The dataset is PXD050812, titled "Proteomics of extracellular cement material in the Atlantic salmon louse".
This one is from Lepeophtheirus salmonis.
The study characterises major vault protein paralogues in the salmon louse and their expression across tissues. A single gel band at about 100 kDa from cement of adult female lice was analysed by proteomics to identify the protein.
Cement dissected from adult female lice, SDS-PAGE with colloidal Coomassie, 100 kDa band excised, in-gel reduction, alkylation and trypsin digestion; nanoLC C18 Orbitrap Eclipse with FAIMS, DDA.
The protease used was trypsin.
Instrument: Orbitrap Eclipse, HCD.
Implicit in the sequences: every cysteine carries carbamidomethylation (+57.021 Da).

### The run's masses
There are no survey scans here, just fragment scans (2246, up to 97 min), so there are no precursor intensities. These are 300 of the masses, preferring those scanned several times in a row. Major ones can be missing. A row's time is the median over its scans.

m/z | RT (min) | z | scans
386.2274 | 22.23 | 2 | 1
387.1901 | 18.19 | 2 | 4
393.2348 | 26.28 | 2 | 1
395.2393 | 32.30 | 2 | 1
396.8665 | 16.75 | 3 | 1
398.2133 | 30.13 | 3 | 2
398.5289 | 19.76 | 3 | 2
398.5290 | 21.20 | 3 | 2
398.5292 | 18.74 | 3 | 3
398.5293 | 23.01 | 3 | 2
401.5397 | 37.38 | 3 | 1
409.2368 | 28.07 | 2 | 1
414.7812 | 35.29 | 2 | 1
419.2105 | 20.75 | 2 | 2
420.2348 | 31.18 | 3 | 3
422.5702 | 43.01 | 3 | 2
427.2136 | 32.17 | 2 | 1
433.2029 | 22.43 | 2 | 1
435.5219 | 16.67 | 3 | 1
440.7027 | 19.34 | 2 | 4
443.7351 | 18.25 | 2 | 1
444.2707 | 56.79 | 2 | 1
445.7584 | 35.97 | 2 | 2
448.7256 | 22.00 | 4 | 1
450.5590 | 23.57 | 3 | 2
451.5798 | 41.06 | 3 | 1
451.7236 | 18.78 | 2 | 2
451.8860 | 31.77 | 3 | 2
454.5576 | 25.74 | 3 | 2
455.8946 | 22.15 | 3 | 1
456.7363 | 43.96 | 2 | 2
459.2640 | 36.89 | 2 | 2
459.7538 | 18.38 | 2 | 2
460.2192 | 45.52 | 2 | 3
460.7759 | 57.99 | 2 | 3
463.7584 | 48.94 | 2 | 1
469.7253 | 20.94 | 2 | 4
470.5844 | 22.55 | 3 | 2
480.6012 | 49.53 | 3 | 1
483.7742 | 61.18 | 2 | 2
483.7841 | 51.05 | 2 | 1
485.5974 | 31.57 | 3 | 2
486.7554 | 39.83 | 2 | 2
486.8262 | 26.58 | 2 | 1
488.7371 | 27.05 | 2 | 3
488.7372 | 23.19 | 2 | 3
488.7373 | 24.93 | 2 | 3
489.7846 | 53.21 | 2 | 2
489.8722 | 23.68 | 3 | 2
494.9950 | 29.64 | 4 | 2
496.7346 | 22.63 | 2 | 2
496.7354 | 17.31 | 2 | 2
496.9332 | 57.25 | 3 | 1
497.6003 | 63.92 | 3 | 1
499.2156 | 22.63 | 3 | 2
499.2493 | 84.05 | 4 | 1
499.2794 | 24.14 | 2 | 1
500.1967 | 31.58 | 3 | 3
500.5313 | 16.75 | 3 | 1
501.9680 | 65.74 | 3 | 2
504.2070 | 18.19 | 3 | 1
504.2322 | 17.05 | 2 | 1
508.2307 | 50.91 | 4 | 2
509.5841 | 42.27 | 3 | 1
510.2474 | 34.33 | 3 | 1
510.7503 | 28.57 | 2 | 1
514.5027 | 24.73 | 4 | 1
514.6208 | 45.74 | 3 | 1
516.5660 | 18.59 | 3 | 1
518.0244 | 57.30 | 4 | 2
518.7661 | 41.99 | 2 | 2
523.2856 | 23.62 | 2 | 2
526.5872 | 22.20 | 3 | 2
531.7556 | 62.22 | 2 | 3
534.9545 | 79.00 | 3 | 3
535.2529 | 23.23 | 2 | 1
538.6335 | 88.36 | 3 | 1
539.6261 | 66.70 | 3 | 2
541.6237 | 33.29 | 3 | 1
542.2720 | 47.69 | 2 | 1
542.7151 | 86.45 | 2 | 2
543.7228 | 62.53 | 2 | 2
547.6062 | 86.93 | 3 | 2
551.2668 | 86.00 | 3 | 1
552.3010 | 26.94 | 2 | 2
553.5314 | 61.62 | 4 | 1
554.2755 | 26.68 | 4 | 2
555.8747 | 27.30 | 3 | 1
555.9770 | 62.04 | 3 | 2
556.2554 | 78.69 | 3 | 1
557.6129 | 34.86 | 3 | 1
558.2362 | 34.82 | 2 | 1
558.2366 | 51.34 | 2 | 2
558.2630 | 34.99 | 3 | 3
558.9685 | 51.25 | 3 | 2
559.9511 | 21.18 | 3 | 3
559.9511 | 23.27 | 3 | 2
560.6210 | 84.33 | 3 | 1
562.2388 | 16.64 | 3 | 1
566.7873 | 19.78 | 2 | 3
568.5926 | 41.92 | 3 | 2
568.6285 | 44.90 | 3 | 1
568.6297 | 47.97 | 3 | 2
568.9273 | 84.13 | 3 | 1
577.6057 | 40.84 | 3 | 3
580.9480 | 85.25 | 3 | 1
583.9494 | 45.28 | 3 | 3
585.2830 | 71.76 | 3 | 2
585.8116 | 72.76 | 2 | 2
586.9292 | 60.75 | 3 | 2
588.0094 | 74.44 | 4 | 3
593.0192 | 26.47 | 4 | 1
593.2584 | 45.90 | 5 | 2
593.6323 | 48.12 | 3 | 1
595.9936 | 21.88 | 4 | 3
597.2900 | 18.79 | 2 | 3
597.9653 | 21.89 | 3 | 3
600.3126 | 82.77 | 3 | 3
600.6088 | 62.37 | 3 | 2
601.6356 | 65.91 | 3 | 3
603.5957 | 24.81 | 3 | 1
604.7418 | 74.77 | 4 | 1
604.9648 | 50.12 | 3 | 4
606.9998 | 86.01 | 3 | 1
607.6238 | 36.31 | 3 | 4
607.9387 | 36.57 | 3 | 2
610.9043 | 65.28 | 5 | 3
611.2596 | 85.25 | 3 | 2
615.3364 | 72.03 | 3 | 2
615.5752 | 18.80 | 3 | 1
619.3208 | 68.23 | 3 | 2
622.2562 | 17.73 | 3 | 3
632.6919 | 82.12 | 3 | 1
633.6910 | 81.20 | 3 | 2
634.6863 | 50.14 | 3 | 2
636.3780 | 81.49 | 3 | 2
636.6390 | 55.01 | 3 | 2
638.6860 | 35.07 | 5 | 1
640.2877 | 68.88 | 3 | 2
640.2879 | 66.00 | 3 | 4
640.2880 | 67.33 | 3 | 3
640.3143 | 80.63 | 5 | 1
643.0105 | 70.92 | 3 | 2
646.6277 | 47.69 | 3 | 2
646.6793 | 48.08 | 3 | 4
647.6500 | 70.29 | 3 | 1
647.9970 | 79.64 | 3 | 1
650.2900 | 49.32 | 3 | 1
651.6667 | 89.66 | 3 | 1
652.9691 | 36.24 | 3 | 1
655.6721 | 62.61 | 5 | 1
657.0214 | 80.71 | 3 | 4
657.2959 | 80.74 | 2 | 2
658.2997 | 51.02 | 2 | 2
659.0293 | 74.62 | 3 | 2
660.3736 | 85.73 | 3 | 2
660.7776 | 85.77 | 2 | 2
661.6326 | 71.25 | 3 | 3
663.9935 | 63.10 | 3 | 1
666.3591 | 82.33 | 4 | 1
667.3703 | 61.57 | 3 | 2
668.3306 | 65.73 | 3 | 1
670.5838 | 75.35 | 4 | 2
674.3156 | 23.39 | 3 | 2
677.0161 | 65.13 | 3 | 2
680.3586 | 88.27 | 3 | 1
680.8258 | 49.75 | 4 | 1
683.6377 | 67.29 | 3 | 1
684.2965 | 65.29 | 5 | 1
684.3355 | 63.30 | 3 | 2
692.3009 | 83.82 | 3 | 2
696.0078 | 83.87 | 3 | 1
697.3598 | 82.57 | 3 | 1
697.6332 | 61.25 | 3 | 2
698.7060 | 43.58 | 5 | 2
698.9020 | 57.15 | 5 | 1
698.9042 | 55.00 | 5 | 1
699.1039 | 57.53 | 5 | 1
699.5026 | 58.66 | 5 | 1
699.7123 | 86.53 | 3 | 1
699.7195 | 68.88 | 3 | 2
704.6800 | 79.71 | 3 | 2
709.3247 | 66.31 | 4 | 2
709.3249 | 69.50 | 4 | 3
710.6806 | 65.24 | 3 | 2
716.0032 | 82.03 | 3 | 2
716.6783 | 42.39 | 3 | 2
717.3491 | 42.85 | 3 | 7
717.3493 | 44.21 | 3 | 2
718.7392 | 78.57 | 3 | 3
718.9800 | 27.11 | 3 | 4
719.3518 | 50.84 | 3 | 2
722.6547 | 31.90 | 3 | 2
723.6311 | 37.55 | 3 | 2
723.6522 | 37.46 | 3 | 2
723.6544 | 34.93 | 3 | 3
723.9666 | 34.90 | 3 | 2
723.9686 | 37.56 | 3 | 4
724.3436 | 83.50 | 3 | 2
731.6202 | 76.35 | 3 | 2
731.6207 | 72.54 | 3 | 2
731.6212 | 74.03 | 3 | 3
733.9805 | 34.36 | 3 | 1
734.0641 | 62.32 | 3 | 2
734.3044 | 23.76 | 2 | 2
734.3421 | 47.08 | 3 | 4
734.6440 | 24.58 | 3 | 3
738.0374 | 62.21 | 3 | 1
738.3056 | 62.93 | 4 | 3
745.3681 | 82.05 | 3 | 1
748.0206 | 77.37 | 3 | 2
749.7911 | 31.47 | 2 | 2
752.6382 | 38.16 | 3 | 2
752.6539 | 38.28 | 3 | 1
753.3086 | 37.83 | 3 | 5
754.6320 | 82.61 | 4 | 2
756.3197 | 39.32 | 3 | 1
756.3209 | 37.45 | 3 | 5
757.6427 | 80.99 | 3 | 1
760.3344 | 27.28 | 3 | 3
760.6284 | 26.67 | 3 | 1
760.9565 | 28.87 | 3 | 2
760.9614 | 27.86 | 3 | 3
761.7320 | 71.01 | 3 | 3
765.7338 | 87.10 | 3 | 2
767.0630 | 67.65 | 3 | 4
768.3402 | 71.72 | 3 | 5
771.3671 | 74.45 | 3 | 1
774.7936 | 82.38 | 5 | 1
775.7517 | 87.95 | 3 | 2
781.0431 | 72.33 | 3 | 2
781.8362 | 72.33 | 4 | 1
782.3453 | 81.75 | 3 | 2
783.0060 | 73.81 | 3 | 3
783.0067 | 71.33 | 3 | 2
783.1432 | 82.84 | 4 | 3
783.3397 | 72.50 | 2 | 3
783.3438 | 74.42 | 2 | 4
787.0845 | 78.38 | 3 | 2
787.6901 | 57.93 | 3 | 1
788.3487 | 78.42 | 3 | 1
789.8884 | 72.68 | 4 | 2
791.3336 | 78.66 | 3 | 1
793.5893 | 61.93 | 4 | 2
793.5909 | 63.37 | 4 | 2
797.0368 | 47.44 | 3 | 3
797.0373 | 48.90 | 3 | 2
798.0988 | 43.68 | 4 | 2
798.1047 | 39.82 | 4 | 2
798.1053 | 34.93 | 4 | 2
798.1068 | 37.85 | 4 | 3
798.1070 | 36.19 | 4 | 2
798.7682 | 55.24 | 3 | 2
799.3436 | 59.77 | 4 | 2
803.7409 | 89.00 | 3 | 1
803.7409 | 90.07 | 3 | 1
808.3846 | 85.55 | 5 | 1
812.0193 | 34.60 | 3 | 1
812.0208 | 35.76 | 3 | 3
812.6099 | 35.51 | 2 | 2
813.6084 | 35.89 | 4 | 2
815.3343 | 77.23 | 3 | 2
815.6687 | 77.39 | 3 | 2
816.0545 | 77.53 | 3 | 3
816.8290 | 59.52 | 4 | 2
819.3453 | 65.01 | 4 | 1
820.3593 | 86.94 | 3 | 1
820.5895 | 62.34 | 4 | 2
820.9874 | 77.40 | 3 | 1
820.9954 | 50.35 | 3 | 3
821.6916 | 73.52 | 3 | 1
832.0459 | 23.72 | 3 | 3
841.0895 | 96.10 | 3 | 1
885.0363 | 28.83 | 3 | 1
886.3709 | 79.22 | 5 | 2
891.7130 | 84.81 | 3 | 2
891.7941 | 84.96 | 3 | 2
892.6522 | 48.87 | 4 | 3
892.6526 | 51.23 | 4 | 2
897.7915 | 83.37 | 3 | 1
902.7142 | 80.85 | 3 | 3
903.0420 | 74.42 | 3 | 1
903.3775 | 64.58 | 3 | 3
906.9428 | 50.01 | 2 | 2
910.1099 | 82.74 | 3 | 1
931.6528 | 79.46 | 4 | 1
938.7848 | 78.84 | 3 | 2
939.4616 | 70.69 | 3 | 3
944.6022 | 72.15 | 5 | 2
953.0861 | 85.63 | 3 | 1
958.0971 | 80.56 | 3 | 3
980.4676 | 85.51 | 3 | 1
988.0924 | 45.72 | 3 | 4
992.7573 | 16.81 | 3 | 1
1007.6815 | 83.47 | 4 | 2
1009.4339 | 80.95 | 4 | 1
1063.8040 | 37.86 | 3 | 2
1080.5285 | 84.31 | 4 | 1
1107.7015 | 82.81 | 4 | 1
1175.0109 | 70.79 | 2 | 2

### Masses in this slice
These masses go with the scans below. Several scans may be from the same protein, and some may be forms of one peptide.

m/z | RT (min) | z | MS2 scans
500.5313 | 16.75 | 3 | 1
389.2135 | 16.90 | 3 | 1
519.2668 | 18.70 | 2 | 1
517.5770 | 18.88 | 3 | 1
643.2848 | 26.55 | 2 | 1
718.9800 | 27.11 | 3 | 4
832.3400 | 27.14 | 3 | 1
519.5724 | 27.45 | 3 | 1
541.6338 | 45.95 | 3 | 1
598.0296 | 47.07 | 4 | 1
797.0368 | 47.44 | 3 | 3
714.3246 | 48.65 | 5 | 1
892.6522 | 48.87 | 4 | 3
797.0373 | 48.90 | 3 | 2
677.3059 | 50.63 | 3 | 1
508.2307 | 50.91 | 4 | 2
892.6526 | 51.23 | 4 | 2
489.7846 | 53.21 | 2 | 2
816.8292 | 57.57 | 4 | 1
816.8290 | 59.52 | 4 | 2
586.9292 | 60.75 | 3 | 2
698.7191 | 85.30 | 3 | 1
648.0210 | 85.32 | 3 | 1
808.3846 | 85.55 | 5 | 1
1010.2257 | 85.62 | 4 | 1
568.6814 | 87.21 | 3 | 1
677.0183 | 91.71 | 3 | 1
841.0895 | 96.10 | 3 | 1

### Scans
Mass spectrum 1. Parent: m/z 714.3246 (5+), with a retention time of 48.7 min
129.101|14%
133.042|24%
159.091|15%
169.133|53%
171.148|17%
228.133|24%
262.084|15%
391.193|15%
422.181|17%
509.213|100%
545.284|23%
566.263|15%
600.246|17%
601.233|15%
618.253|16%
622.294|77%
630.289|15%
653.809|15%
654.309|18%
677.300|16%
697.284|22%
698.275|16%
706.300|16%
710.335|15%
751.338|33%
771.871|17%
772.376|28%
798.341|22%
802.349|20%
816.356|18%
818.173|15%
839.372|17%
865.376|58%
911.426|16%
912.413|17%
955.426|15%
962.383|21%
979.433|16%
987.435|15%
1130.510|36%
Peaks accounted for:
- 422.181: y3
- 509.213: y4
- 622.294: y5
- 751.338: y6
- 865.376: y7
- 228.133: b2
- 618.253: b5
- 816.356: b7
- 600.246: b5-H2O
- 601.233: b5-NH3
- 698.275: b6-NH3
- 798.341: b7-H2O
- 911.426: b8-H2O
- 912.413: b8-NH3
- 839.372: b15-NH3++
- 987.435: b17-H2O++
- 262.084: int TC
- 133.042: imm(C(cam))
Peptide candidates:
* LNTCEPTLTPEGHPFHCPVVCQQNELSCSR: 90%
From: Uncharacterized protein (A0A0K2TCM7)

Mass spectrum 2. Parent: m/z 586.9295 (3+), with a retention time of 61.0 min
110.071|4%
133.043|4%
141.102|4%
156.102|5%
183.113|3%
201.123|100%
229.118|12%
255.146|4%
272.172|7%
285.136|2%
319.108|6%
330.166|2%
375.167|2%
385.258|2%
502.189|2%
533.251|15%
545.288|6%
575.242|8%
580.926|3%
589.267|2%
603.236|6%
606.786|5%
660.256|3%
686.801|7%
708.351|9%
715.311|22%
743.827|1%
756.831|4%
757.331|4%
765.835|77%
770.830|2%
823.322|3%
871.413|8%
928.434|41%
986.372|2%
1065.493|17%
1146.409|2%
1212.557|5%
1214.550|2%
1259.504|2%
Peaks accounted for:
- 272.172: y2
- 385.258: y3
- 545.288: y4
- 708.351: y5
- 871.413: y6
- 928.434: y7
- 1065.493: y8
- 533.251: y8++
- 1212.557: y9
- 606.786: y9++
- 686.801: y10++
- 715.311: y11++
- 765.835: y12++
- 229.118: b2
- 330.166: b3
- 255.146: y2-NH3
- 756.831: y12-H2O++
- 201.123: a2
- 580.926: precursor-H2O+++
- 285.136: int FH
- 319.108: int TGC
- 502.189: int GCFH
- 110.071: imm(H)
- 133.043: imm(C(cam))
- 757.331: y12-H2O++ iso1
Peptide candidates:
* DITGCFHGYYCLPR: 99%
From: Uncharacterized protein (A0A0K2TCM7)

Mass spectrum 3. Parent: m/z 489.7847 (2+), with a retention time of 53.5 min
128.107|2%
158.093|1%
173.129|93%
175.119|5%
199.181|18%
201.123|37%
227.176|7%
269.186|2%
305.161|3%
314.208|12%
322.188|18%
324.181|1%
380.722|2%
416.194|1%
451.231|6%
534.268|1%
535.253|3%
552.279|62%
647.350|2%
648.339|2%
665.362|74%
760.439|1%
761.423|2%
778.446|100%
Peaks accounted for:
- 175.119: y1
- 322.188: y2
- 451.231: y3
- 552.279: y4
- 665.362: y5
- 778.446: y6
- 201.123: b2
- 314.208: b3
- 158.093: y1-NH3
- 305.161: y2-NH3
- 534.268: y4-H2O
- 535.253: y4-NH3
- 647.350: y5-H2O
- 648.339: y5-NH3
- 324.181: y5-H2O++
- 760.439: y6-H2O
- 761.423: y6-NH3
- 380.722: y6-H2O++
- 173.129: a2
- 199.181: int II-CO
- 227.176: int II
Peptide candidates:
* SIIITEFR: 99%
From: Uncharacterized protein (A0A0K2TCM7)

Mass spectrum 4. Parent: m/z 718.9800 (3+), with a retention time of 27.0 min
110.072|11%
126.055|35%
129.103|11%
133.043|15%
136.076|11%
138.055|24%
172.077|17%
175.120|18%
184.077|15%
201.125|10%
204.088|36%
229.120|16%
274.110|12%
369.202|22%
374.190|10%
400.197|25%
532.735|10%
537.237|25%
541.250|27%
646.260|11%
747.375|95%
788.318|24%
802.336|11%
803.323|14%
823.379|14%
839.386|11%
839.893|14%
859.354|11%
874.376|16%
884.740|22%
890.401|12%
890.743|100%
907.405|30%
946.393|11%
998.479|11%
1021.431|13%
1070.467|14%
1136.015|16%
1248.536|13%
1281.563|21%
Peaks accounted for:
- 537.237: y4
- 747.375: y6
- 374.190: y6++
- 907.405: y7
- 1070.467: y8
- 1281.563: y10
- 1021.431: y16++
- 229.120: b2
- 874.376: b7
- 1248.536: b10
- 129.103: y1-H2O
- 201.125: a2
- 133.043: imm(C(cam))
- 136.076: imm(Y)
Peptide candidates:
* IDENNKCPNYCPITCEK: 90%
From: Uncharacterized protein (A0A0K2TCM7)

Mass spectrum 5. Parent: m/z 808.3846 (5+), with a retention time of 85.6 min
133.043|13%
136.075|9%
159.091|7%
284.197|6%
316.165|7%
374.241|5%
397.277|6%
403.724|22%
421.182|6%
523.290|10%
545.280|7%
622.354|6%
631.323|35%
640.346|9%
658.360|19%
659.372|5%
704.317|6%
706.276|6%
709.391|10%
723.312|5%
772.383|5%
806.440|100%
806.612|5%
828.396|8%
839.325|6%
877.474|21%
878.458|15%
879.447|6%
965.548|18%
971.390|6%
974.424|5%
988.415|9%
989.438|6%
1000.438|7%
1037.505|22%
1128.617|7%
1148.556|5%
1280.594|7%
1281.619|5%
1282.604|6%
Peaks accounted for:
- 374.241: y3
- 622.354: y5
- 709.391: y6
- 806.440: y7
- 403.724: y7++
- 877.474: y8
- 1037.505: y9
- 1280.594: y11
- 284.197: b3
- 397.277: b4
- 658.360: b6
- 965.548: b9
- 1128.617: b10
- 1148.556: y10-NH3
- 640.346: b6-H2O
- 523.290: int PTGPAV
- 133.043: imm(C(cam))
- 136.075: imm(Y)
Peptide candidates:
* IGLLTCPPIYNGEGCPTGPAVCTTDLDQCAPSTFNLK: 90%
From: Uncharacterized protein (A0A0K2TCM7)

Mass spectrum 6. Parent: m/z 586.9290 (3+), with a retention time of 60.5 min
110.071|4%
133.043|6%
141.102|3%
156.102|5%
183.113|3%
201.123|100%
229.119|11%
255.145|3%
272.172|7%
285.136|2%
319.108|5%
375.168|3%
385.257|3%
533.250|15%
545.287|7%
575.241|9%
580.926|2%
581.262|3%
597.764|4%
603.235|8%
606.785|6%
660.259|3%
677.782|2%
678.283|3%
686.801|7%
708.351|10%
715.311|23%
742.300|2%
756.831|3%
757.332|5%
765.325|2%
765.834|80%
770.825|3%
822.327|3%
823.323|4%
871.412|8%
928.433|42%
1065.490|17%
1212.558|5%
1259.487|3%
The same precursor as scan 2. Shared peaks include that scan's y7, y8, y8++, y9, y9++, y10++, y11++ and y12++.
Peaks accounted for:
- 272.172: y2
- 385.257: y3
- 545.287: y4
- 708.351: y5
- 871.412: y6
- 928.433: y7
- 1065.490: y8
- 533.250: y8++
- 1212.558: y9
- 606.785: y9++
- 686.801: y10++
- 715.311: y11++
- 765.834: y12++
- 229.119: b2
- 255.145: y2-NH3
- 678.283: y10-NH3++
- 756.831: y12-H2O++
- 201.123: a2
- 580.926: precursor-H2O+++
- 285.136: int FH
- 319.108: int TGC
- 110.071: imm(H)
- 133.043: imm(C(cam))
- 581.262: precursor-H2O+++ iso1
- 757.332: y12-H2O++ iso1
Peptide candidates:
* DITGCFHGYYCLPR: 99%
From: Uncharacterized protein (A0A0K2TCM7)

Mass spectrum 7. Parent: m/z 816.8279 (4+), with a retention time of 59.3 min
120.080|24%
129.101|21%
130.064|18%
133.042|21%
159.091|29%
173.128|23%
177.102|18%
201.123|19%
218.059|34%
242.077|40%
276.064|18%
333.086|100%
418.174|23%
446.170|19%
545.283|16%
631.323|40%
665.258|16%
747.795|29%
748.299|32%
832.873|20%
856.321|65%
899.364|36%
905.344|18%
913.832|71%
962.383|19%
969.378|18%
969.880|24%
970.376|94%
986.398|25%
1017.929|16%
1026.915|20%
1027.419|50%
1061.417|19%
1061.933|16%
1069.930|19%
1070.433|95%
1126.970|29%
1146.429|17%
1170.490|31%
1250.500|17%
Peaks accounted for:
- 665.258: y5
- 899.364: y7
- 986.398: y8
- 1146.429: y9
- 747.795: y12++
- 856.321: y14++
- 913.832: y15++
- 970.376: y16++
- 1026.915: y17++
- 1070.433: y18++
- 1126.970: y19++
- 1170.490: y20++
- 1250.500: y21++
- 218.059: b2
- 333.086: b3
- 446.170: b4
- 129.101: y1-H2O
- 969.378: y8-NH3
- 418.174: a4
- 173.128: int SL-CO
- 201.123: int SL
- 276.064: int CD
- 120.080: imm(F)
- 133.042: imm(C(cam))
- 748.299: y12++ iso1
Peptide candidates:
* GCDLGFDCSLSIIDGCPNHCSPHCDENK: 99%
From: Uncharacterized protein (A0A0K2TCM7)

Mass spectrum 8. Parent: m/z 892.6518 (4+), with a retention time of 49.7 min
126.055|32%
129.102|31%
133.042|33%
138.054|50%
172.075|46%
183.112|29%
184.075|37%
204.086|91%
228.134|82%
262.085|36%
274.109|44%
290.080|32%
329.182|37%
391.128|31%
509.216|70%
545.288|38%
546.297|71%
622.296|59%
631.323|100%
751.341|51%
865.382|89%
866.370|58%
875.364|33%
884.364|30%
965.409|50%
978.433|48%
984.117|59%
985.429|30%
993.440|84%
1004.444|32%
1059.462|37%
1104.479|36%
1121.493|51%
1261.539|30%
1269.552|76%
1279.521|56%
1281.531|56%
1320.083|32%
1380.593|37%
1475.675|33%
The same neutral mass as scan 1, at another charge. Shared peaks include that scan's b2, y4, y5, y6 and y7.
Peaks accounted for:
- 509.216: y4
- 622.296: y5
- 751.341: y6
- 865.382: y7
- 993.440: y8
- 1121.493: y9
- 1281.531: y10
- 1380.593: y11
- 1059.462: y17++
- 1269.552: y21++
- 1320.083: y22++
- 1475.675: y25++
- 984.117: y25+++
- 228.134: b2
- 329.182: b3
- 1104.479: y9-NH3
- 262.085: int TC
- 290.080: int CE
- 391.128: int TCE
- 133.042: imm(C(cam))
Peptide candidates:
* LNTCEPTLTPEGHPFHCPVVCQQNELSCSR: 90%
From: Uncharacterized protein (A0A0K2TCM7)

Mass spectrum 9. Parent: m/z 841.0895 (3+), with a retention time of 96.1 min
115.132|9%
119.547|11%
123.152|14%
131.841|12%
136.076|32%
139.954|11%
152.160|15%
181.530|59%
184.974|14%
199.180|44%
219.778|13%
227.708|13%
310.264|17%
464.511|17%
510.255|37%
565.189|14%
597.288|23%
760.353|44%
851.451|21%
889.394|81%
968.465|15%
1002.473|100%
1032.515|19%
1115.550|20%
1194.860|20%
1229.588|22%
Peaks accounted for:
- 510.255: y4
- 597.288: y5
- 760.353: y6
- 889.394: y7
- 1002.473: y8
- 1115.550: y9
- 1229.588: y10
- 968.465: y16++
- 1032.515: b9-H2O
- 199.180: a2
- 136.076: imm(Y)
Peptide candidates:
* IIEETVTTYLENLLEYSSFEK: 90%
From: NAA15_16 (LSAA_11134, A0A7R8D0G2)

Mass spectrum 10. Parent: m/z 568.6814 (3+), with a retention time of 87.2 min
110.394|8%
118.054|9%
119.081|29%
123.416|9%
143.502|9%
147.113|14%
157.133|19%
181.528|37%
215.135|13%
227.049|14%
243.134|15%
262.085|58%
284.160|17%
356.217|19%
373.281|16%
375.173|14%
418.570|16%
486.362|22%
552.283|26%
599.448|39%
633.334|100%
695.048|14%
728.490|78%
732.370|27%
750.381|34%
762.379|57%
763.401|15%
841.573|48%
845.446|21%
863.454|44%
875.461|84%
Peaks accounted for:
- 147.113: y1
- 373.281: y3
- 486.362: y4
- 599.448: y5
- 728.490: y6
- 841.573: y7
- 552.283: b5
- 750.381: b7
- 863.454: b8
- 732.370: b7-H2O
- 845.446: b8-H2O
- 157.133: a2
- 243.134: int IE
- 356.217: int LIE
Peptide candidates:
* AIEHTPTLIELLLLK: 99%
From: NAA15_16 (LSAA_11134, A0A7R8D0G2)

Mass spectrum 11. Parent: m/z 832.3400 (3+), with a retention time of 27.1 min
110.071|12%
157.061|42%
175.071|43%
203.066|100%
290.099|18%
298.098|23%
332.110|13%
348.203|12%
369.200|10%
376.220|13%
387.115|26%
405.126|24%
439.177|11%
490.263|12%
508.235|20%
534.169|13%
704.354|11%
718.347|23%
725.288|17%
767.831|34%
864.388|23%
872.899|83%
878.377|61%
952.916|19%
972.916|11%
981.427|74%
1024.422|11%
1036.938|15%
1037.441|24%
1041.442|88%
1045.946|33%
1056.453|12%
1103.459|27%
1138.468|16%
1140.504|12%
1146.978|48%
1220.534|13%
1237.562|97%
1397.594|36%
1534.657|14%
Peaks accounted for:
- 376.220: y3
- 490.263: y4
- 718.347: y6
- 878.377: y7
- 1041.442: y8
- 1140.504: y9
- 1237.562: y10
- 1397.594: y11
- 1534.657: y12
- 767.831: y12++
- 872.899: y14++
- 952.916: y15++
- 981.427: y16++
- 1045.946: y17++
- 1103.459: y18++
- 1146.978: y19++
- 203.066: b2
- 290.099: b3
- 405.126: b4
- 534.169: b5
- 1024.422: y8-NH3
- 1220.534: y10-NH3
- 864.388: y14-NH3++
- 972.916: y16-NH3++
- 1036.938: y17-H2O++
- 1037.441: y17-NH3++
- 1138.468: y19-NH3++
- 387.115: b4-H2O
- 175.071: a2
- 298.098: int HC
- 332.110: int SDE
- 348.203: int PIH
- 508.235: int CPIH
- 704.354: int PIHCPV
- 110.071: imm(H)
Peptide candidates:
* SDSDEGCPIHCPVYCNNNTQK: 99%
From: Uncharacterized protein (A0A0K2TCM7)

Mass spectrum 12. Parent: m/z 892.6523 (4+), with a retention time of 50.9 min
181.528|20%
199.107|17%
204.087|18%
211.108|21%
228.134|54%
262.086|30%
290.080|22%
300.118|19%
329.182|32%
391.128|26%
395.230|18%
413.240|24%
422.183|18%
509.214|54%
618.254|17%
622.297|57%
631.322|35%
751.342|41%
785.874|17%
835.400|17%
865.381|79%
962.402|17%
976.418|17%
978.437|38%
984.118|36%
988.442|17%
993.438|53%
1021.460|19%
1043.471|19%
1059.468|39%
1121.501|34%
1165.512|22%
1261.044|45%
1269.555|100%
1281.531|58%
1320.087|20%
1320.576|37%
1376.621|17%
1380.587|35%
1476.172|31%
The same precursor as scan 8. Shared peaks include scan 8's y8, y9, y10, y11, y17++, y21++, y22++ and y25+++.
Peaks accounted for:
- 422.183: y3
- 509.214: y4
- 622.297: y5
- 751.342: y6
- 865.381: y7
- 993.438: y8
- 1121.501: y9
- 1281.531: y10
- 1380.587: y11
- 1059.468: y17++
- 1269.555: y21++
- 1320.087: y22++
- 1376.621: y23++
- 984.118: y25+++
- 228.134: b2
- 329.182: b3
- 618.254: b5
- 976.418: y8-NH3
- 1261.044: y21-NH3++
- 211.108: b2-NH3
- 199.107: int PT
- 262.086: int TC
- 290.080: int CE
- 391.128: int TCE
- 413.240: int PTLT
Peptide candidates:
* LNTCEPTLTPEGHPFHCPVVCQQNELSCSR: 99%
From: Uncharacterized protein (A0A0K2TCM7)

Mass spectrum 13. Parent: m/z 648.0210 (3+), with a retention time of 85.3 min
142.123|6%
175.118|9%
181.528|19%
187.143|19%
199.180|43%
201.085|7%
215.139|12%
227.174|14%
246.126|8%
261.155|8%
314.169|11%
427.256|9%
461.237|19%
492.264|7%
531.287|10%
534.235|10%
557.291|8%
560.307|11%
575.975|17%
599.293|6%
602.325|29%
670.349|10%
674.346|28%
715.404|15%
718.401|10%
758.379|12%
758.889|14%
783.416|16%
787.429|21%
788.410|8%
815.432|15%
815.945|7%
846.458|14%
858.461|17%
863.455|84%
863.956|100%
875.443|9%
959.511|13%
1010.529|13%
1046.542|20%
Peaks accounted for:
- 261.155: y2
- 461.237: y4
- 560.307: y5
- 674.346: y6
- 787.429: y7
- 858.461: y8
- 959.511: y9
- 1046.542: y10
- 227.174: b2
- 427.256: b4
- 783.416: b7
- 199.180: a2
- 314.169: int IAE
Peptide candidates:
* LIAELENISTALNVAENK: 99%
From: Myosin heavy chain, nonmusclelike [Bombus terrestris] (A0A0K2TFP7)
Probable co-eluting peptide: ITPLSRPGATACLAENLR/3 at m/z 647.35, with y1 175.118, b2 215.139, y4 531.287, y5 602.325, y6 715.404, y7 875.443

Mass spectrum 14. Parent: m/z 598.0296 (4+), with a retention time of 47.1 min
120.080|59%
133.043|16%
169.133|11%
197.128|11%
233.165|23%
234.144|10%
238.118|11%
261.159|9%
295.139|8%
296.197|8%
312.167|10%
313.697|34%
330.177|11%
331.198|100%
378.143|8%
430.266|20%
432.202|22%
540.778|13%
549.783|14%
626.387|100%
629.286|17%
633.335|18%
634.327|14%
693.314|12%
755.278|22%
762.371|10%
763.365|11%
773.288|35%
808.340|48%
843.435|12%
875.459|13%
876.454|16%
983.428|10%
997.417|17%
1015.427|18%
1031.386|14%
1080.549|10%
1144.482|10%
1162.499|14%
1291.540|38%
Peaks accounted for:
- 234.144: y2
- 331.198: y3
- 430.266: y4
- 626.387: y6
- 313.697: y6++
- 843.435: y8
- 549.783: y11++
- 261.159: b2
- 629.286: b5
- 1015.427: b9
- 1162.499: b10
- 1291.540: b11
- 1080.549: y11-H2O
- 540.778: y11-H2O++
- 997.417: b9-H2O
- 1144.482: b10-H2O
- 233.165: a2
- 169.133: int PV-CO
- 197.128: int PV
- 296.197: int PVV
- 120.080: imm(F)
- 133.043: imm(C(cam))
Peptide candidates:
* FLAHCPDSSFEPGTGCPVVPSK: 90%
From: Uncharacterized protein (A0A0K2TCM7)

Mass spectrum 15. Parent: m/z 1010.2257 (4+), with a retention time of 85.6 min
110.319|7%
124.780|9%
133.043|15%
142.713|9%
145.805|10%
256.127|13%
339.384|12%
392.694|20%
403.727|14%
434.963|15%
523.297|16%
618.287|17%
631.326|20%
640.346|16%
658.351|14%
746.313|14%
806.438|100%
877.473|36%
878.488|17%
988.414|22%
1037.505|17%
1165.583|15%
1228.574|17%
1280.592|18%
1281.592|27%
The same neutral mass as scan 5, in a different charge state and at about the same time. Shared peaks include scan 5's b6, y7, y7++, y8, y9 and y11.
Peaks accounted for:
- 806.438: y7
- 403.727: y7++
- 877.473: y8
- 1037.505: y9
- 1280.592: y11
- 658.351: b6
- 640.346: b6-H2O
- 256.127: int PTG
- 133.043: imm(C(cam))
- 1281.592: y11 iso1
Peptide candidates:
* IGLLTCPPIYNGEGCPTGPAVCTTDLDQCAPSTFNLK: 60%
* another sequence or form: 40%
From: Uncharacterized protein (A0A0K2TCM7), if the peptide is right

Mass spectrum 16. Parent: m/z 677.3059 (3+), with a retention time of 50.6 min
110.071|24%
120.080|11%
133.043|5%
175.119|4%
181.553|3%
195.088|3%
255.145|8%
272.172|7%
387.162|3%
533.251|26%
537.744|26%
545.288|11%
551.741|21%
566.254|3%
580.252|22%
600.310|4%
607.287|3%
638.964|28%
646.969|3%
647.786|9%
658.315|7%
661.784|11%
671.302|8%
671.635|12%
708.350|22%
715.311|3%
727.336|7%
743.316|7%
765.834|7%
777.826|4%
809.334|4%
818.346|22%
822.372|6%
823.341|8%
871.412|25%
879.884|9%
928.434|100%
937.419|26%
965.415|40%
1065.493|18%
Relative to scan 2, this peptide measures about 271.13 Da heavier. Recurring here: that scan's y4, y5, y6, y7, y8, y8++, y11++ and y12++. Shifted by that mass, divided by the ion's charge: that scan's y10++ to 822.372 (y13++ here).
Peaks accounted for:
- 175.119: y1
- 272.172: y2
- 545.288: y4
- 708.350: y5
- 871.412: y6
- 928.434: y7
- 1065.493: y8
- 533.251: y8++
- 715.311: y11++
- 765.834: y12++
- 822.372: y13++
- 638.964: y15+++
- 387.162: b3
- 658.315: b6
- 818.346: b7
- 965.415: b8
- 551.741: b9++
- 580.252: b10++
- 661.784: b11++
- 743.316: b12++
- 255.145: y2-NH3
- 937.419: a8
- 671.302: precursor-H2O+++
- 671.635: precursor-NH3+++
- 195.088: int HG
- 110.071: imm(H)
- 120.080: imm(F)
- 133.043: imm(C(cam))
Peptide candidates:
* DRDITGCFHGYYCLPR: 99%
From: Uncharacterized protein (A0A0K2TCM7)

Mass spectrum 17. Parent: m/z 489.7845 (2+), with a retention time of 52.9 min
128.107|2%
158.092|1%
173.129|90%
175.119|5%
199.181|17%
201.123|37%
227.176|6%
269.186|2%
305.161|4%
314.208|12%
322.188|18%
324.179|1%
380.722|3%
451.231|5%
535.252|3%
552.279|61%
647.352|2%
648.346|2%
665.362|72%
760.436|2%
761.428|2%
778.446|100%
Same precursor as scan 3. Recurring here: that scan's b2, b3, y1, y2, y3, y4, y5 and y6.
Peaks accounted for:
- 175.119: y1
- 322.188: y2
- 451.231: y3
- 552.279: y4
- 665.362: y5
- 778.446: y6
- 201.123: b2
- 314.208: b3
- 158.092: y1-NH3
- 305.161: y2-NH3
- 535.252: y4-NH3
- 647.352: y5-H2O
- 324.179: y5-H2O++
- 760.436: y6-H2O
- 380.722: y6-H2O++
- 173.129: a2
- 199.181: int II-CO
- 227.176: int II
Peptide candidates:
* SIIITEFR: 99%
From: Uncharacterized protein (A0A0K2TCM7)

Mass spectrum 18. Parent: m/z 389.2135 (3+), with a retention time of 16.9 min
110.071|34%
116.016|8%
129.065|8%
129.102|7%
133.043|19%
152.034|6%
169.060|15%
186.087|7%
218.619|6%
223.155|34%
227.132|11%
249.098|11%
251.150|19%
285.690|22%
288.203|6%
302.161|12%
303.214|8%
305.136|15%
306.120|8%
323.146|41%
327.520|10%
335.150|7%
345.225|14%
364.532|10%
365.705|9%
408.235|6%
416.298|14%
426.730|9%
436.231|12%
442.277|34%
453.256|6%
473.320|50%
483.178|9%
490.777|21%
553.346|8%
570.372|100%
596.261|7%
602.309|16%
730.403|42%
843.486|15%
Peaks accounted for:
- 303.214: y2
- 416.298: y3
- 473.320: y4
- 570.372: y5
- 285.690: y5++
- 730.403: y6
- 365.705: y6++
- 843.486: y7
- 490.777: y8++
- 327.520: y8+++
- 186.087: b2
- 323.146: b3
- 436.231: b4
- 218.619: b4++
- 596.261: b5
- 129.102: y1-H2O
- 553.346: y5-NH3
- 169.060: b2-NH3
- 305.136: b3-H2O
- 306.120: b3-NH3
- 408.235: a4
- 223.155: int HI-CO
- 251.150: int HI
- 110.071: imm(H)
- 133.043: imm(C(cam))
Peptide candidates:
* GQHICPGIRK: 99%
From: Uncharacterized protein (A0A0K2TCM7)

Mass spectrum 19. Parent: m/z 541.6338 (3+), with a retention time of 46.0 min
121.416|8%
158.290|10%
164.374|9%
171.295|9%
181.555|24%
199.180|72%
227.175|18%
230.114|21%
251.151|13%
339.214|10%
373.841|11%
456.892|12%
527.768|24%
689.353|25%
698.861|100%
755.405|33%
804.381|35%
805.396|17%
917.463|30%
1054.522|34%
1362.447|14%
Peaks accounted for:
- 689.353: y6
- 804.381: y7
- 917.463: y8
- 1054.522: y9
- 527.768: y9++
- 698.861: y12++
- 755.405: y13++
- 227.175: b2
- 199.180: a2
- 230.114: int TQ
- 251.151: int LH
Peptide candidates:
* IITQLHIDGTNIER: 90%
From: NAA15_16 (LSAA_11134, A0A7R8D0G2)

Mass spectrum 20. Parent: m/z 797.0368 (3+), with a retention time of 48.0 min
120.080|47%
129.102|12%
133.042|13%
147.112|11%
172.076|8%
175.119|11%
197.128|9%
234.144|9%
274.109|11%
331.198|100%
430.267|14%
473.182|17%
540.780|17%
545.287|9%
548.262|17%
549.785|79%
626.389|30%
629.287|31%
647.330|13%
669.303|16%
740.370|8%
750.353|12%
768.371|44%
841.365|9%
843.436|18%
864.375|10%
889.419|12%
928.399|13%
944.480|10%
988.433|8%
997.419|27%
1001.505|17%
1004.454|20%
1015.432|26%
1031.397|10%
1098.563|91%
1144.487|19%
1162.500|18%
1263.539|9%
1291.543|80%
Same neutral mass as scan 14, in a different charge state. Shared peaks include scan 14's b10, b11, y2, y3, y4, y6, y8 and y11++.
Peaks accounted for:
- 147.112: y1
- 234.144: y2
- 331.198: y3
- 430.267: y4
- 626.389: y6
- 843.436: y8
- 944.480: y9
- 1001.505: y10
- 1098.563: y11
- 549.785: y11++
- 629.287: b5
- 841.365: b7
- 928.399: b8
- 1015.432: b9
- 1162.500: b10
- 1291.543: b11
- 129.102: y1-H2O
- 540.780: y11-H2O++
- 997.419: b9-H2O
- 1144.487: b10-H2O
- 1263.539: a11
- 197.128: int PV
- 473.182: int PGTGC
- 120.080: imm(F)
- 133.042: imm(C(cam))
Peptide candidates:
* FLAHCPDSSFEPGTGCPVVPSK: 99%
From: Uncharacterized protein (A0A0K2TCM7)

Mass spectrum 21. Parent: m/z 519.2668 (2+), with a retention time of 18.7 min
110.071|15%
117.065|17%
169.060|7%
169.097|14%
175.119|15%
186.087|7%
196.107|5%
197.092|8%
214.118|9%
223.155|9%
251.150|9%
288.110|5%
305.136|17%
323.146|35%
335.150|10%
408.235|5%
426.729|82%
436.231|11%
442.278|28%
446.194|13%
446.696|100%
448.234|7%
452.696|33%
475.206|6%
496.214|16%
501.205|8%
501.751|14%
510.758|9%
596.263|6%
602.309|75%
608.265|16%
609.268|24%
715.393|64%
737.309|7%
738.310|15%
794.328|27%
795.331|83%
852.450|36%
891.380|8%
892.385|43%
Against scan 18, this peptide measures about 128.10 Da lighter. Recurring here: scan 18's b2, b3, b4 and b5. Moved by the same mass, divided by the ion's charge: scan 18's y2 to 175.119 (y1 here), y5 to 442.278 (y4 here), y6 to 602.309 (y5 here), y7 to 715.393 (y6 here), y8++ to 426.729 (y7++ here).
Peaks accounted for:
- 175.119: y1
- 442.278: y4
- 602.309: y5
- 715.393: y6
- 852.450: y7
- 426.729: y7++
- 186.087: b2
- 323.146: b3
- 436.231: b4
- 596.263: b5
- 169.060: b2-NH3
- 305.136: b3-H2O
- 408.235: a4
- 510.758: precursor-NH3++
- 223.155: int HI-CO
- 251.150: int HI
- 110.071: imm(H)
Peptide candidates:
* GQHICPGIR: 99%
From: Uncharacterized protein (A0A0K2TCM7)

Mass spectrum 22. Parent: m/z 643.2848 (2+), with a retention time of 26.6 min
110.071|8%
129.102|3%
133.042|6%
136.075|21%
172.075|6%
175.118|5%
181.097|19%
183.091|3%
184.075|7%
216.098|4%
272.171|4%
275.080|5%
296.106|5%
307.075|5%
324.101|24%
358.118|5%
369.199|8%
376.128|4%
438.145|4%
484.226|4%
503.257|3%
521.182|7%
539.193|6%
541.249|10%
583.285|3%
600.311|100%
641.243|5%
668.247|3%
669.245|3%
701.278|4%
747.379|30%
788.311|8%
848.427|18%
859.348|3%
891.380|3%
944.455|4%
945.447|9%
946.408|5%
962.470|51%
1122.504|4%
Peaks accounted for:
- 175.118: y1
- 272.171: y2
- 503.257: y5
- 600.311: y6
- 747.379: y7
- 848.427: y8
- 962.470: y9
- 1122.504: y10
- 324.101: b2
- 438.145: b3
- 539.193: b4
- 583.285: y6-NH3
- 944.455: y9-H2O
- 945.447: y9-NH3
- 521.182: b4-H2O
- 668.247: b5-H2O
- 296.106: a2
- 216.098: int NT
- 275.080: int CN
- 358.118: int CNT-H2O
- 376.128: int CNT
- 133.042: imm(C(cam))
- 136.075: imm(Y)
Peptide candidates:
* YCNTFPSGSPR: 99%
From: Uncharacterized protein (A0A0K2TCM7)

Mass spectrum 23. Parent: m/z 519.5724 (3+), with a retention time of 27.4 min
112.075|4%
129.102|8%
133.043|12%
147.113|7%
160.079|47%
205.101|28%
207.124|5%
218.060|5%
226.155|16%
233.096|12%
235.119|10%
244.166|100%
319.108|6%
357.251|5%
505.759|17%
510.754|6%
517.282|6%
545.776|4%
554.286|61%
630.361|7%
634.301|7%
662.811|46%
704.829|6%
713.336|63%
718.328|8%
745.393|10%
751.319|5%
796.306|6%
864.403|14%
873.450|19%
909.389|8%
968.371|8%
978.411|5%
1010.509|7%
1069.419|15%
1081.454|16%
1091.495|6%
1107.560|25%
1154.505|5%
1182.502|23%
Peaks accounted for:
- 147.113: y1
- 244.166: y2
- 357.251: y3
- 517.282: y4
- 630.361: y5
- 745.393: y6
- 873.450: y7
- 1010.509: y8
- 505.759: y8++
- 1107.560: y9
- 554.286: y9++
- 634.301: y10++
- 662.811: y11++
- 713.336: y12++
- 233.096: b2
- 129.102: y1-H2O
- 226.155: y2-H2O
- 545.776: y9-NH3++
- 205.101: a2
- 207.124: int PH-CO
- 218.060: int GC
- 235.119: int PH
- 319.108: int TGC
- 751.319: int PHQDIC
- 133.043: imm(C(cam))
Peptide candidates:
* MTGCPHQDICIPK: 99%
From: Uncharacterized protein (A0A0K2TCM7)

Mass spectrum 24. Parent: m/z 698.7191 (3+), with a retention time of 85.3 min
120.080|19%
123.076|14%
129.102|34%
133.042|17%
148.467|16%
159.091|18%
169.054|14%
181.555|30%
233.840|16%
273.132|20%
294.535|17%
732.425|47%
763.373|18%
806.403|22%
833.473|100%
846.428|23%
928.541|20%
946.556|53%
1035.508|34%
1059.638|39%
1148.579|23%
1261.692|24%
Peaks accounted for:
- 732.425: y7
- 833.473: y8
- 946.556: y9
- 1059.638: y10
- 806.403: b8
- 1035.508: b10
- 129.102: y1-H2O
- 928.541: y9-H2O
- 120.080: imm(F)
Peptide candidates:
* FKGSTGDLTQLLTSIQSAVK: 90%
From: Fructose-1,6-bisphosphatase isozyme 2 (A0A0K2UG04)

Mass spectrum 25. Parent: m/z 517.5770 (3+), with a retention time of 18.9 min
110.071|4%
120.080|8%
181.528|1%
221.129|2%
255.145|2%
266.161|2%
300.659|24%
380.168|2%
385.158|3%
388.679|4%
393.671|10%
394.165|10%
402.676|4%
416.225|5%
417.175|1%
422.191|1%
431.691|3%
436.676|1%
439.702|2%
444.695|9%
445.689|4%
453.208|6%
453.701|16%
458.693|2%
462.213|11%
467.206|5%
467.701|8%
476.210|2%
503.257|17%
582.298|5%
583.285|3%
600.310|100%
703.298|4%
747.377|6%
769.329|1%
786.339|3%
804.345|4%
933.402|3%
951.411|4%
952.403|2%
Against scan 22, the neutral mass is about 265.15 Da heavier. Recurring here: scan 22's y5, y6 and y7. Moved by the same mass: scan 22's b3 to 703.298 (b5 here), b4 to 804.345 (b6 here).
Peaks accounted for:
- 416.225: y4
- 503.257: y5
- 600.310: y6
- 300.659: y6++
- 747.377: y7
- 266.161: b2
- 703.298: b5
- 804.345: b6
- 402.676: b6++
- 951.411: b7
- 476.210: b7++
- 255.145: y2-NH3
- 582.298: y6-H2O
- 583.285: y6-NH3
- 786.339: b6-H2O
- 393.671: b6-H2O++
- 394.165: b6-NH3++
- 933.402: b7-H2O
- 467.206: b7-H2O++
- 467.701: b7-NH3++
- 110.071: imm(H)
- 120.080: imm(F)
Peptide candidates:
* HKYCNTFPSGSPR: 99%
From: Uncharacterized protein (A0A0K2TCM7)

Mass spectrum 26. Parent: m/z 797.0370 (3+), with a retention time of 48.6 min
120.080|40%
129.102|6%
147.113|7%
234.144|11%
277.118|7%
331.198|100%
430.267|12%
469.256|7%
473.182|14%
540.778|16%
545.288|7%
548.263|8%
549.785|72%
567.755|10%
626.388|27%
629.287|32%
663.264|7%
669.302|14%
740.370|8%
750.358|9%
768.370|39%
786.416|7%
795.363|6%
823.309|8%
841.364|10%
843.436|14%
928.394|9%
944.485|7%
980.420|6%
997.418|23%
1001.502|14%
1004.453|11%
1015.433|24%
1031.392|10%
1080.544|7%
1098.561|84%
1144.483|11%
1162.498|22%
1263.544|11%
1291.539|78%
The same neutral mass as scan 14, in a different charge state, but 2 min later. The peaks in common include that scan's b10, b11, y2, y3, y4, y6, y8 and y11++.
Peaks accounted for:
- 147.113: y1
- 234.144: y2
- 331.198: y3
- 430.267: y4
- 626.388: y6
- 786.416: y7
- 843.436: y8
- 944.485: y9
- 1001.502: y10
- 1098.561: y11
- 549.785: y11++
- 469.256: b4
- 629.287: b5
- 841.364: b7
- 928.394: b8
- 1015.433: b9
- 1162.498: b10
- 1291.539: b11
- 980.420: b18++
- 129.102: y1-H2O
- 1080.544: y11-H2O
- 540.778: y11-H2O++
- 997.418: b9-H2O
- 1144.483: b10-H2O
- 1263.544: a11
- 277.118: int FE
- 473.182: int PGTGC
- 663.264: int PDSSFE
- 120.080: imm(F)
Peptide candidates:
* FLAHCPDSSFEPGTGCPVVPSK: 99%
From: Uncharacterized protein (A0A0K2TCM7)

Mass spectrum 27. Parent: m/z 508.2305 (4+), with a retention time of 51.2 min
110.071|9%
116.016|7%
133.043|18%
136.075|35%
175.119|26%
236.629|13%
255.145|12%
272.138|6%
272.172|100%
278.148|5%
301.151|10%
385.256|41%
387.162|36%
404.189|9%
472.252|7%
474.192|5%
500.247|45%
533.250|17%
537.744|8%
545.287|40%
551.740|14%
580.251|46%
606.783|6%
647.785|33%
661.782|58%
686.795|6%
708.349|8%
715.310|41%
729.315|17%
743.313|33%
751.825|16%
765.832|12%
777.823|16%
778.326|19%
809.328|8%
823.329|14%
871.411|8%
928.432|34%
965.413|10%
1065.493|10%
Same neutral mass as scan 16, at another charge. The peaks in common include that scan's y4, y5, y6, y7, y8, y8++, y11++ and y12++.
Peaks accounted for:
- 175.119: y1
- 272.172: y2
- 385.256: y3
- 545.287: y4
- 708.349: y5
- 871.411: y6
- 928.432: y7
- 1065.493: y8
- 533.250: y8++
- 606.783: y9++
- 686.795: y10++
- 715.310: y11++
- 765.832: y12++
- 272.138: b2
- 387.162: b3
- 500.247: b4
- 301.151: b5++
- 965.413: b8
- 551.740: b9++
- 580.251: b10++
- 661.782: b11++
- 743.313: b12++
- 823.329: b13++
- 255.145: y2-NH3
- 472.252: a4
- 110.071: imm(H)
- 133.043: imm(C(cam))
- 136.075: imm(Y)
Peptide candidates:
* DRDITGCFHGYYCLPR: 99%
From: Uncharacterized protein (A0A0K2TCM7)

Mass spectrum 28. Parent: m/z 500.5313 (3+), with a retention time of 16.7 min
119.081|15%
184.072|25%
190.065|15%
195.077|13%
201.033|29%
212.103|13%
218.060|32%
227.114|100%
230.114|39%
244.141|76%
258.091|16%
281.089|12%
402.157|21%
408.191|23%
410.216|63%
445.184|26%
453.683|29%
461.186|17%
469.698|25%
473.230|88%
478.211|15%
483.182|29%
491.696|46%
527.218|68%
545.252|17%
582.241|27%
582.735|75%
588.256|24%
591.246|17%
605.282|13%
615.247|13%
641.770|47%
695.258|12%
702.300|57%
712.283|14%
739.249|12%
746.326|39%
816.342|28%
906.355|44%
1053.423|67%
Peaks accounted for:
- 408.191: y3
- 545.252: y4
- 746.326: y6
- 906.355: y7
- 453.683: y7++
- 1053.423: y8
- 527.218: y8++
- 591.246: y9++
- 641.770: y10++
- 218.060: b2
- 582.241: y9-H2O++
- 582.735: y9-NH3++
- 190.065: a2
Peptide candidates:
* GCTQFCSNHCTK: 99%
From: Uncharacterized protein (A0A0K2TCM7)

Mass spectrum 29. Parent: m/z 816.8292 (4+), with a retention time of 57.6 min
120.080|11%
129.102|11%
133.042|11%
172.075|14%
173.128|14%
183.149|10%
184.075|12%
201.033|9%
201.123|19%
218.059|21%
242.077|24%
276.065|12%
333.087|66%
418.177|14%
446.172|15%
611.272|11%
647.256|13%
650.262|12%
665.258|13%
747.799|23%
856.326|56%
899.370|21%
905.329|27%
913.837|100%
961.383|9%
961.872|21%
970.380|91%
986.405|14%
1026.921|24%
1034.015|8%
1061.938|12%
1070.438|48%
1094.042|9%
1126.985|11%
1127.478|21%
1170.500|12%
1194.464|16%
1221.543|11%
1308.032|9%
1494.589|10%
Same precursor as scan 7, but 2 min earlier. The peaks in common include scan 7's y12++, y14++, y15++, y16++, y17++, y18++, y19++ and y20++.
Peaks accounted for:
- 665.258: y5
- 899.370: y7
- 986.405: y8
- 1494.589: y12
- 747.799: y12++
- 856.326: y14++
- 913.837: y15++
- 970.380: y16++
- 647.256: y16+++
- 1026.921: y17++
- 1070.438: y18++
- 1126.985: y19++
- 1170.500: y20++
- 1308.032: y22++
- 218.059: b2
- 333.087: b3
- 446.172: b4
- 650.262: b6
- 129.102: y1-H2O
- 905.329: y15-NH3++
- 961.383: y16-H2O++
- 961.872: y16-NH3++
- 1194.464: b11-H2O
- 418.177: a4
- 173.128: int SL-CO
- 201.123: int SL
- 276.065: int CD
- 120.080: imm(F)
- 133.042: imm(C(cam))
- 1127.478: y19++ iso1
Peptide candidates:
* GCDLGFDCSLSIIDGCPNHCSPHCDENK: 99%
From: Uncharacterized protein (A0A0K2TCM7)

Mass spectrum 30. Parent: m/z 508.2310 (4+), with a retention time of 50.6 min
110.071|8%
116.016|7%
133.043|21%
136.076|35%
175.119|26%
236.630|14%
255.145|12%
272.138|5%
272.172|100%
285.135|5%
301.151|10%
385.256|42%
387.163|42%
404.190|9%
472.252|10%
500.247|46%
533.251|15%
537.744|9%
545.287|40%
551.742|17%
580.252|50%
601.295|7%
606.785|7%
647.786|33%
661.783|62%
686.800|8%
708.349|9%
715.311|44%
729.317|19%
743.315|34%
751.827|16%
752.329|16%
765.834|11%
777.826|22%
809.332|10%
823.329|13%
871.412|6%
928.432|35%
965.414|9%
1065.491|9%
The same neutral mass as scan 16, at another charge and at about the same time. Recurring here: scan 16's y4, y5, y6, y7, y8, y8++, y11++ and y12++.
Peaks accounted for:
- 175.119: y1
- 272.172: y2
- 385.256: y3
- 545.287: y4
- 708.349: y5
- 871.412: y6
- 928.432: y7
- 1065.491: y8
- 533.251: y8++
- 606.785: y9++
- 686.800: y10++
- 715.311: y11++
- 765.834: y12++
- 272.138: b2
- 387.163: b3
- 500.247: b4
- 601.295: b5
- 301.151: b5++
- 965.414: b8
- 551.742: b9++
- 580.252: b10++
- 661.783: b11++
- 743.315: b12++
- 823.329: b13++
- 255.145: y2-NH3
- 472.252: a4
- 285.135: int FH
- 110.071: imm(H)
- 133.043: imm(C(cam))
- 136.076: imm(Y)
Peptide candidates:
* DRDITGCFHGYYCLPR: 99%
From: Uncharacterized protein (A0A0K2TCM7)

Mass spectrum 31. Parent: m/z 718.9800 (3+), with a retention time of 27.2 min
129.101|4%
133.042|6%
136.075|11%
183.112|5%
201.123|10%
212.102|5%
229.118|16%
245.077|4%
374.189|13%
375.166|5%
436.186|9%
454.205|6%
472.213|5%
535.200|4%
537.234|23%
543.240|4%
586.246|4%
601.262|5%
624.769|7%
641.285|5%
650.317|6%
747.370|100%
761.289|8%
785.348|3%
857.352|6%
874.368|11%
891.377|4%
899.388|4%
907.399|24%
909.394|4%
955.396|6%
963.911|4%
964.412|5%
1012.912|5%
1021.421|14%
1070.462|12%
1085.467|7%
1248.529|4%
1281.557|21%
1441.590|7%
Same precursor as scan 4 and at about the same time. The peaks in common include scan 4's b10, y4, y6, y6++, y7, y8, y10 and y16++.
Peaks accounted for:
- 436.186: y3
- 537.234: y4
- 650.317: y5
- 747.370: y6
- 374.189: y6++
- 907.399: y7
- 454.205: y7++
- 1070.462: y8
- 1281.557: y10
- 641.285: y10++
- 1441.590: y11
- 785.348: y12++
- 899.388: y14++
- 963.911: y15++
- 1021.421: y16++
- 229.118: b2
- 586.246: b5
- 874.368: b7
- 1085.467: b9
- 543.240: b9++
- 1248.529: b10
- 624.769: b10++
- 129.101: y1-H2O
- 955.396: y15-NH3++
- 1012.912: y16-NH3++
- 857.352: b7-NH3
- 201.123: a2
- 212.102: int PN
- 245.077: int DE
- 375.166: int PNY
- 535.200: int CPNY
- 601.262: int PITCE
- 133.042: imm(C(cam))
- 136.075: imm(Y)
- 964.412: y15++ iso1
Peptide candidates:
* IDENNKCPNYCPITCEK: 99%
From: Uncharacterized protein (A0A0K2TCM7)

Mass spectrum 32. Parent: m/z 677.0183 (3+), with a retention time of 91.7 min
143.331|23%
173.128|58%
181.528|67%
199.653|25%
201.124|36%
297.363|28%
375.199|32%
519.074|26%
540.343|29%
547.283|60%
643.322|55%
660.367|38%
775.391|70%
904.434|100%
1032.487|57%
Peaks accounted for:
- 375.199: y3
- 547.283: y5
- 660.367: y6
- 775.391: y7
- 904.434: y8
- 1032.487: y9
- 201.124: b2
- 643.322: b6
- 173.128: a2
Peptide candidates:
* SLEAELIQIQEDLTAAER: 90%
From: Myosin heavy chain, nonmusclelike [Bombus terrestris] (A0A0K2TFP7)

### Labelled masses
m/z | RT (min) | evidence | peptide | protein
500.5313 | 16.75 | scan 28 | GCTQFCSNHCTK | Uncharacterized protein (A0A0K2TCM7)
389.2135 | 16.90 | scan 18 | GQHICPGIRK | Uncharacterized protein (A0A0K2TCM7)
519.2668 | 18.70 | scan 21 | GQHICPGIR | Uncharacterized protein (A0A0K2TCM7)
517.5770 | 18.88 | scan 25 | HKYCNTFPSGSPR | Uncharacterized protein (A0A0K2TCM7)
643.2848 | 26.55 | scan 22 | YCNTFPSGSPR | Uncharacterized protein (A0A0K2TCM7)
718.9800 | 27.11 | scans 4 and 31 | IDENNKCPNYCPITCEK | Uncharacterized protein (A0A0K2TCM7)
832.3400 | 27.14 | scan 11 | SDSDEGCPIHCPVYCNNNTQK | Uncharacterized protein (A0A0K2TCM7)
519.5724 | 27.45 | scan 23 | MTGCPHQDICIPK | Uncharacterized protein (A0A0K2TCM7)
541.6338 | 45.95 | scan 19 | IITQLHIDGTNIER | NAA15_16 (A0A7R8D0G2)
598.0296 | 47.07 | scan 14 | FLAHCPDSSFEPGTGCPVVPSK | Uncharacterized protein (A0A0K2TCM7)
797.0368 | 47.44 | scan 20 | FLAHCPDSSFEPGTGCPVVPSK | Uncharacterized protein (A0A0K2TCM7)
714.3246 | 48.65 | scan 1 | LNTCEPTLTPEGHPFHCPVVCQQNELSCSR | Uncharacterized protein (A0A0K2TCM7)
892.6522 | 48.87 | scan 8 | LNTCEPTLTPEGHPFHCPVVCQQNELSCSR | Uncharacterized protein (A0A0K2TCM7)
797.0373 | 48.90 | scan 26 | FLAHCPDSSFEPGTGCPVVPSK | Uncharacterized protein (A0A0K2TCM7)
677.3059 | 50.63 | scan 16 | DRDITGCFHGYYCLPR | Uncharacterized protein (A0A0K2TCM7)
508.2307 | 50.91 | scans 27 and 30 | DRDITGCFHGYYCLPR | Uncharacterized protein (A0A0K2TCM7)
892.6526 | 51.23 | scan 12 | LNTCEPTLTPEGHPFHCPVVCQQNELSCSR | Uncharacterized protein (A0A0K2TCM7)
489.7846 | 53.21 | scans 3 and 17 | SIIITEFR | Uncharacterized protein (A0A0K2TCM7)
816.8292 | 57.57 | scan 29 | GCDLGFDCSLSIIDGCPNHCSPHCDENK | Uncharacterized protein (A0A0K2TCM7)
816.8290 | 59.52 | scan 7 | GCDLGFDCSLSIIDGCPNHCSPHCDENK | Uncharacterized protein (A0A0K2TCM7)
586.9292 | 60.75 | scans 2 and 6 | DITGCFHGYYCLPR | Uncharacterized protein (A0A0K2TCM7)
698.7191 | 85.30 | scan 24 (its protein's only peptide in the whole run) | FKGSTGDLTQLLTSIQSAVK | Fructose-1,6-bisphosphatase isozyme 2 (A0A0K2UG04) (rests on one peptide)
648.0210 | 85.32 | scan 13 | LIAELENISTALNVAENK | Myosin heavy chain, nonmusclelike [Bombus terrestris] (A0A0K2TFP7)
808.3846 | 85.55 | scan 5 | IGLLTCPPIYNGEGCPTGPAVCTTDLDQCAPSTFNLK | Uncharacterized protein (A0A0K2TCM7)
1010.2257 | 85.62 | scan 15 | IGLLTCPPIYNGEGCPTGPAVCTTDLDQCAPSTFNLK (uncertain) | Uncharacterized protein (A0A0K2TCM7), if the peptide is right
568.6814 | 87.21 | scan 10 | AIEHTPTLIELLLLK | NAA15_16 (A0A7R8D0G2)
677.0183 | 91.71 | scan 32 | SLEAELIQIQEDLTAAER | Myosin heavy chain, nonmusclelike [Bombus terrestris] (A0A0K2TFP7)
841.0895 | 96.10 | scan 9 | IIEETVTTYLENLLEYSSFEK | NAA15_16 (A0A7R8D0G2)

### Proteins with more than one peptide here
- Scans 1, 2, 3, 4, 5, 6, 7, 8, 11, 12, 14, 16, 17, 18, 20, 21, 22, 23, 25, 26, 27, 28, 29, 30 and 31: 15 peptides of Uncharacterized protein (A0A0K2TCM7). These scans cover residues 64-79, 121-147, 257-278, 296-303, 337-357, 465-492, 524-572, 610-639 and 689-714 of its 716 residues. Scan 15 may belong here too.
- Scans 9, 10 and 19: 3 peptides of NAA15_16 (LSAA_11134, A0A7R8D0G2). These scans cover residues 301-321, 358-372 and 679-692 of its 751 residues.
- Scans 13 and 32: 2 peptides of Myosin heavy chain, nonmusclelike [Bombus terrestris] (A0A0K2TFP7). These scans cover residues 1007-1024 and 1406-1423 of its 1724 residues.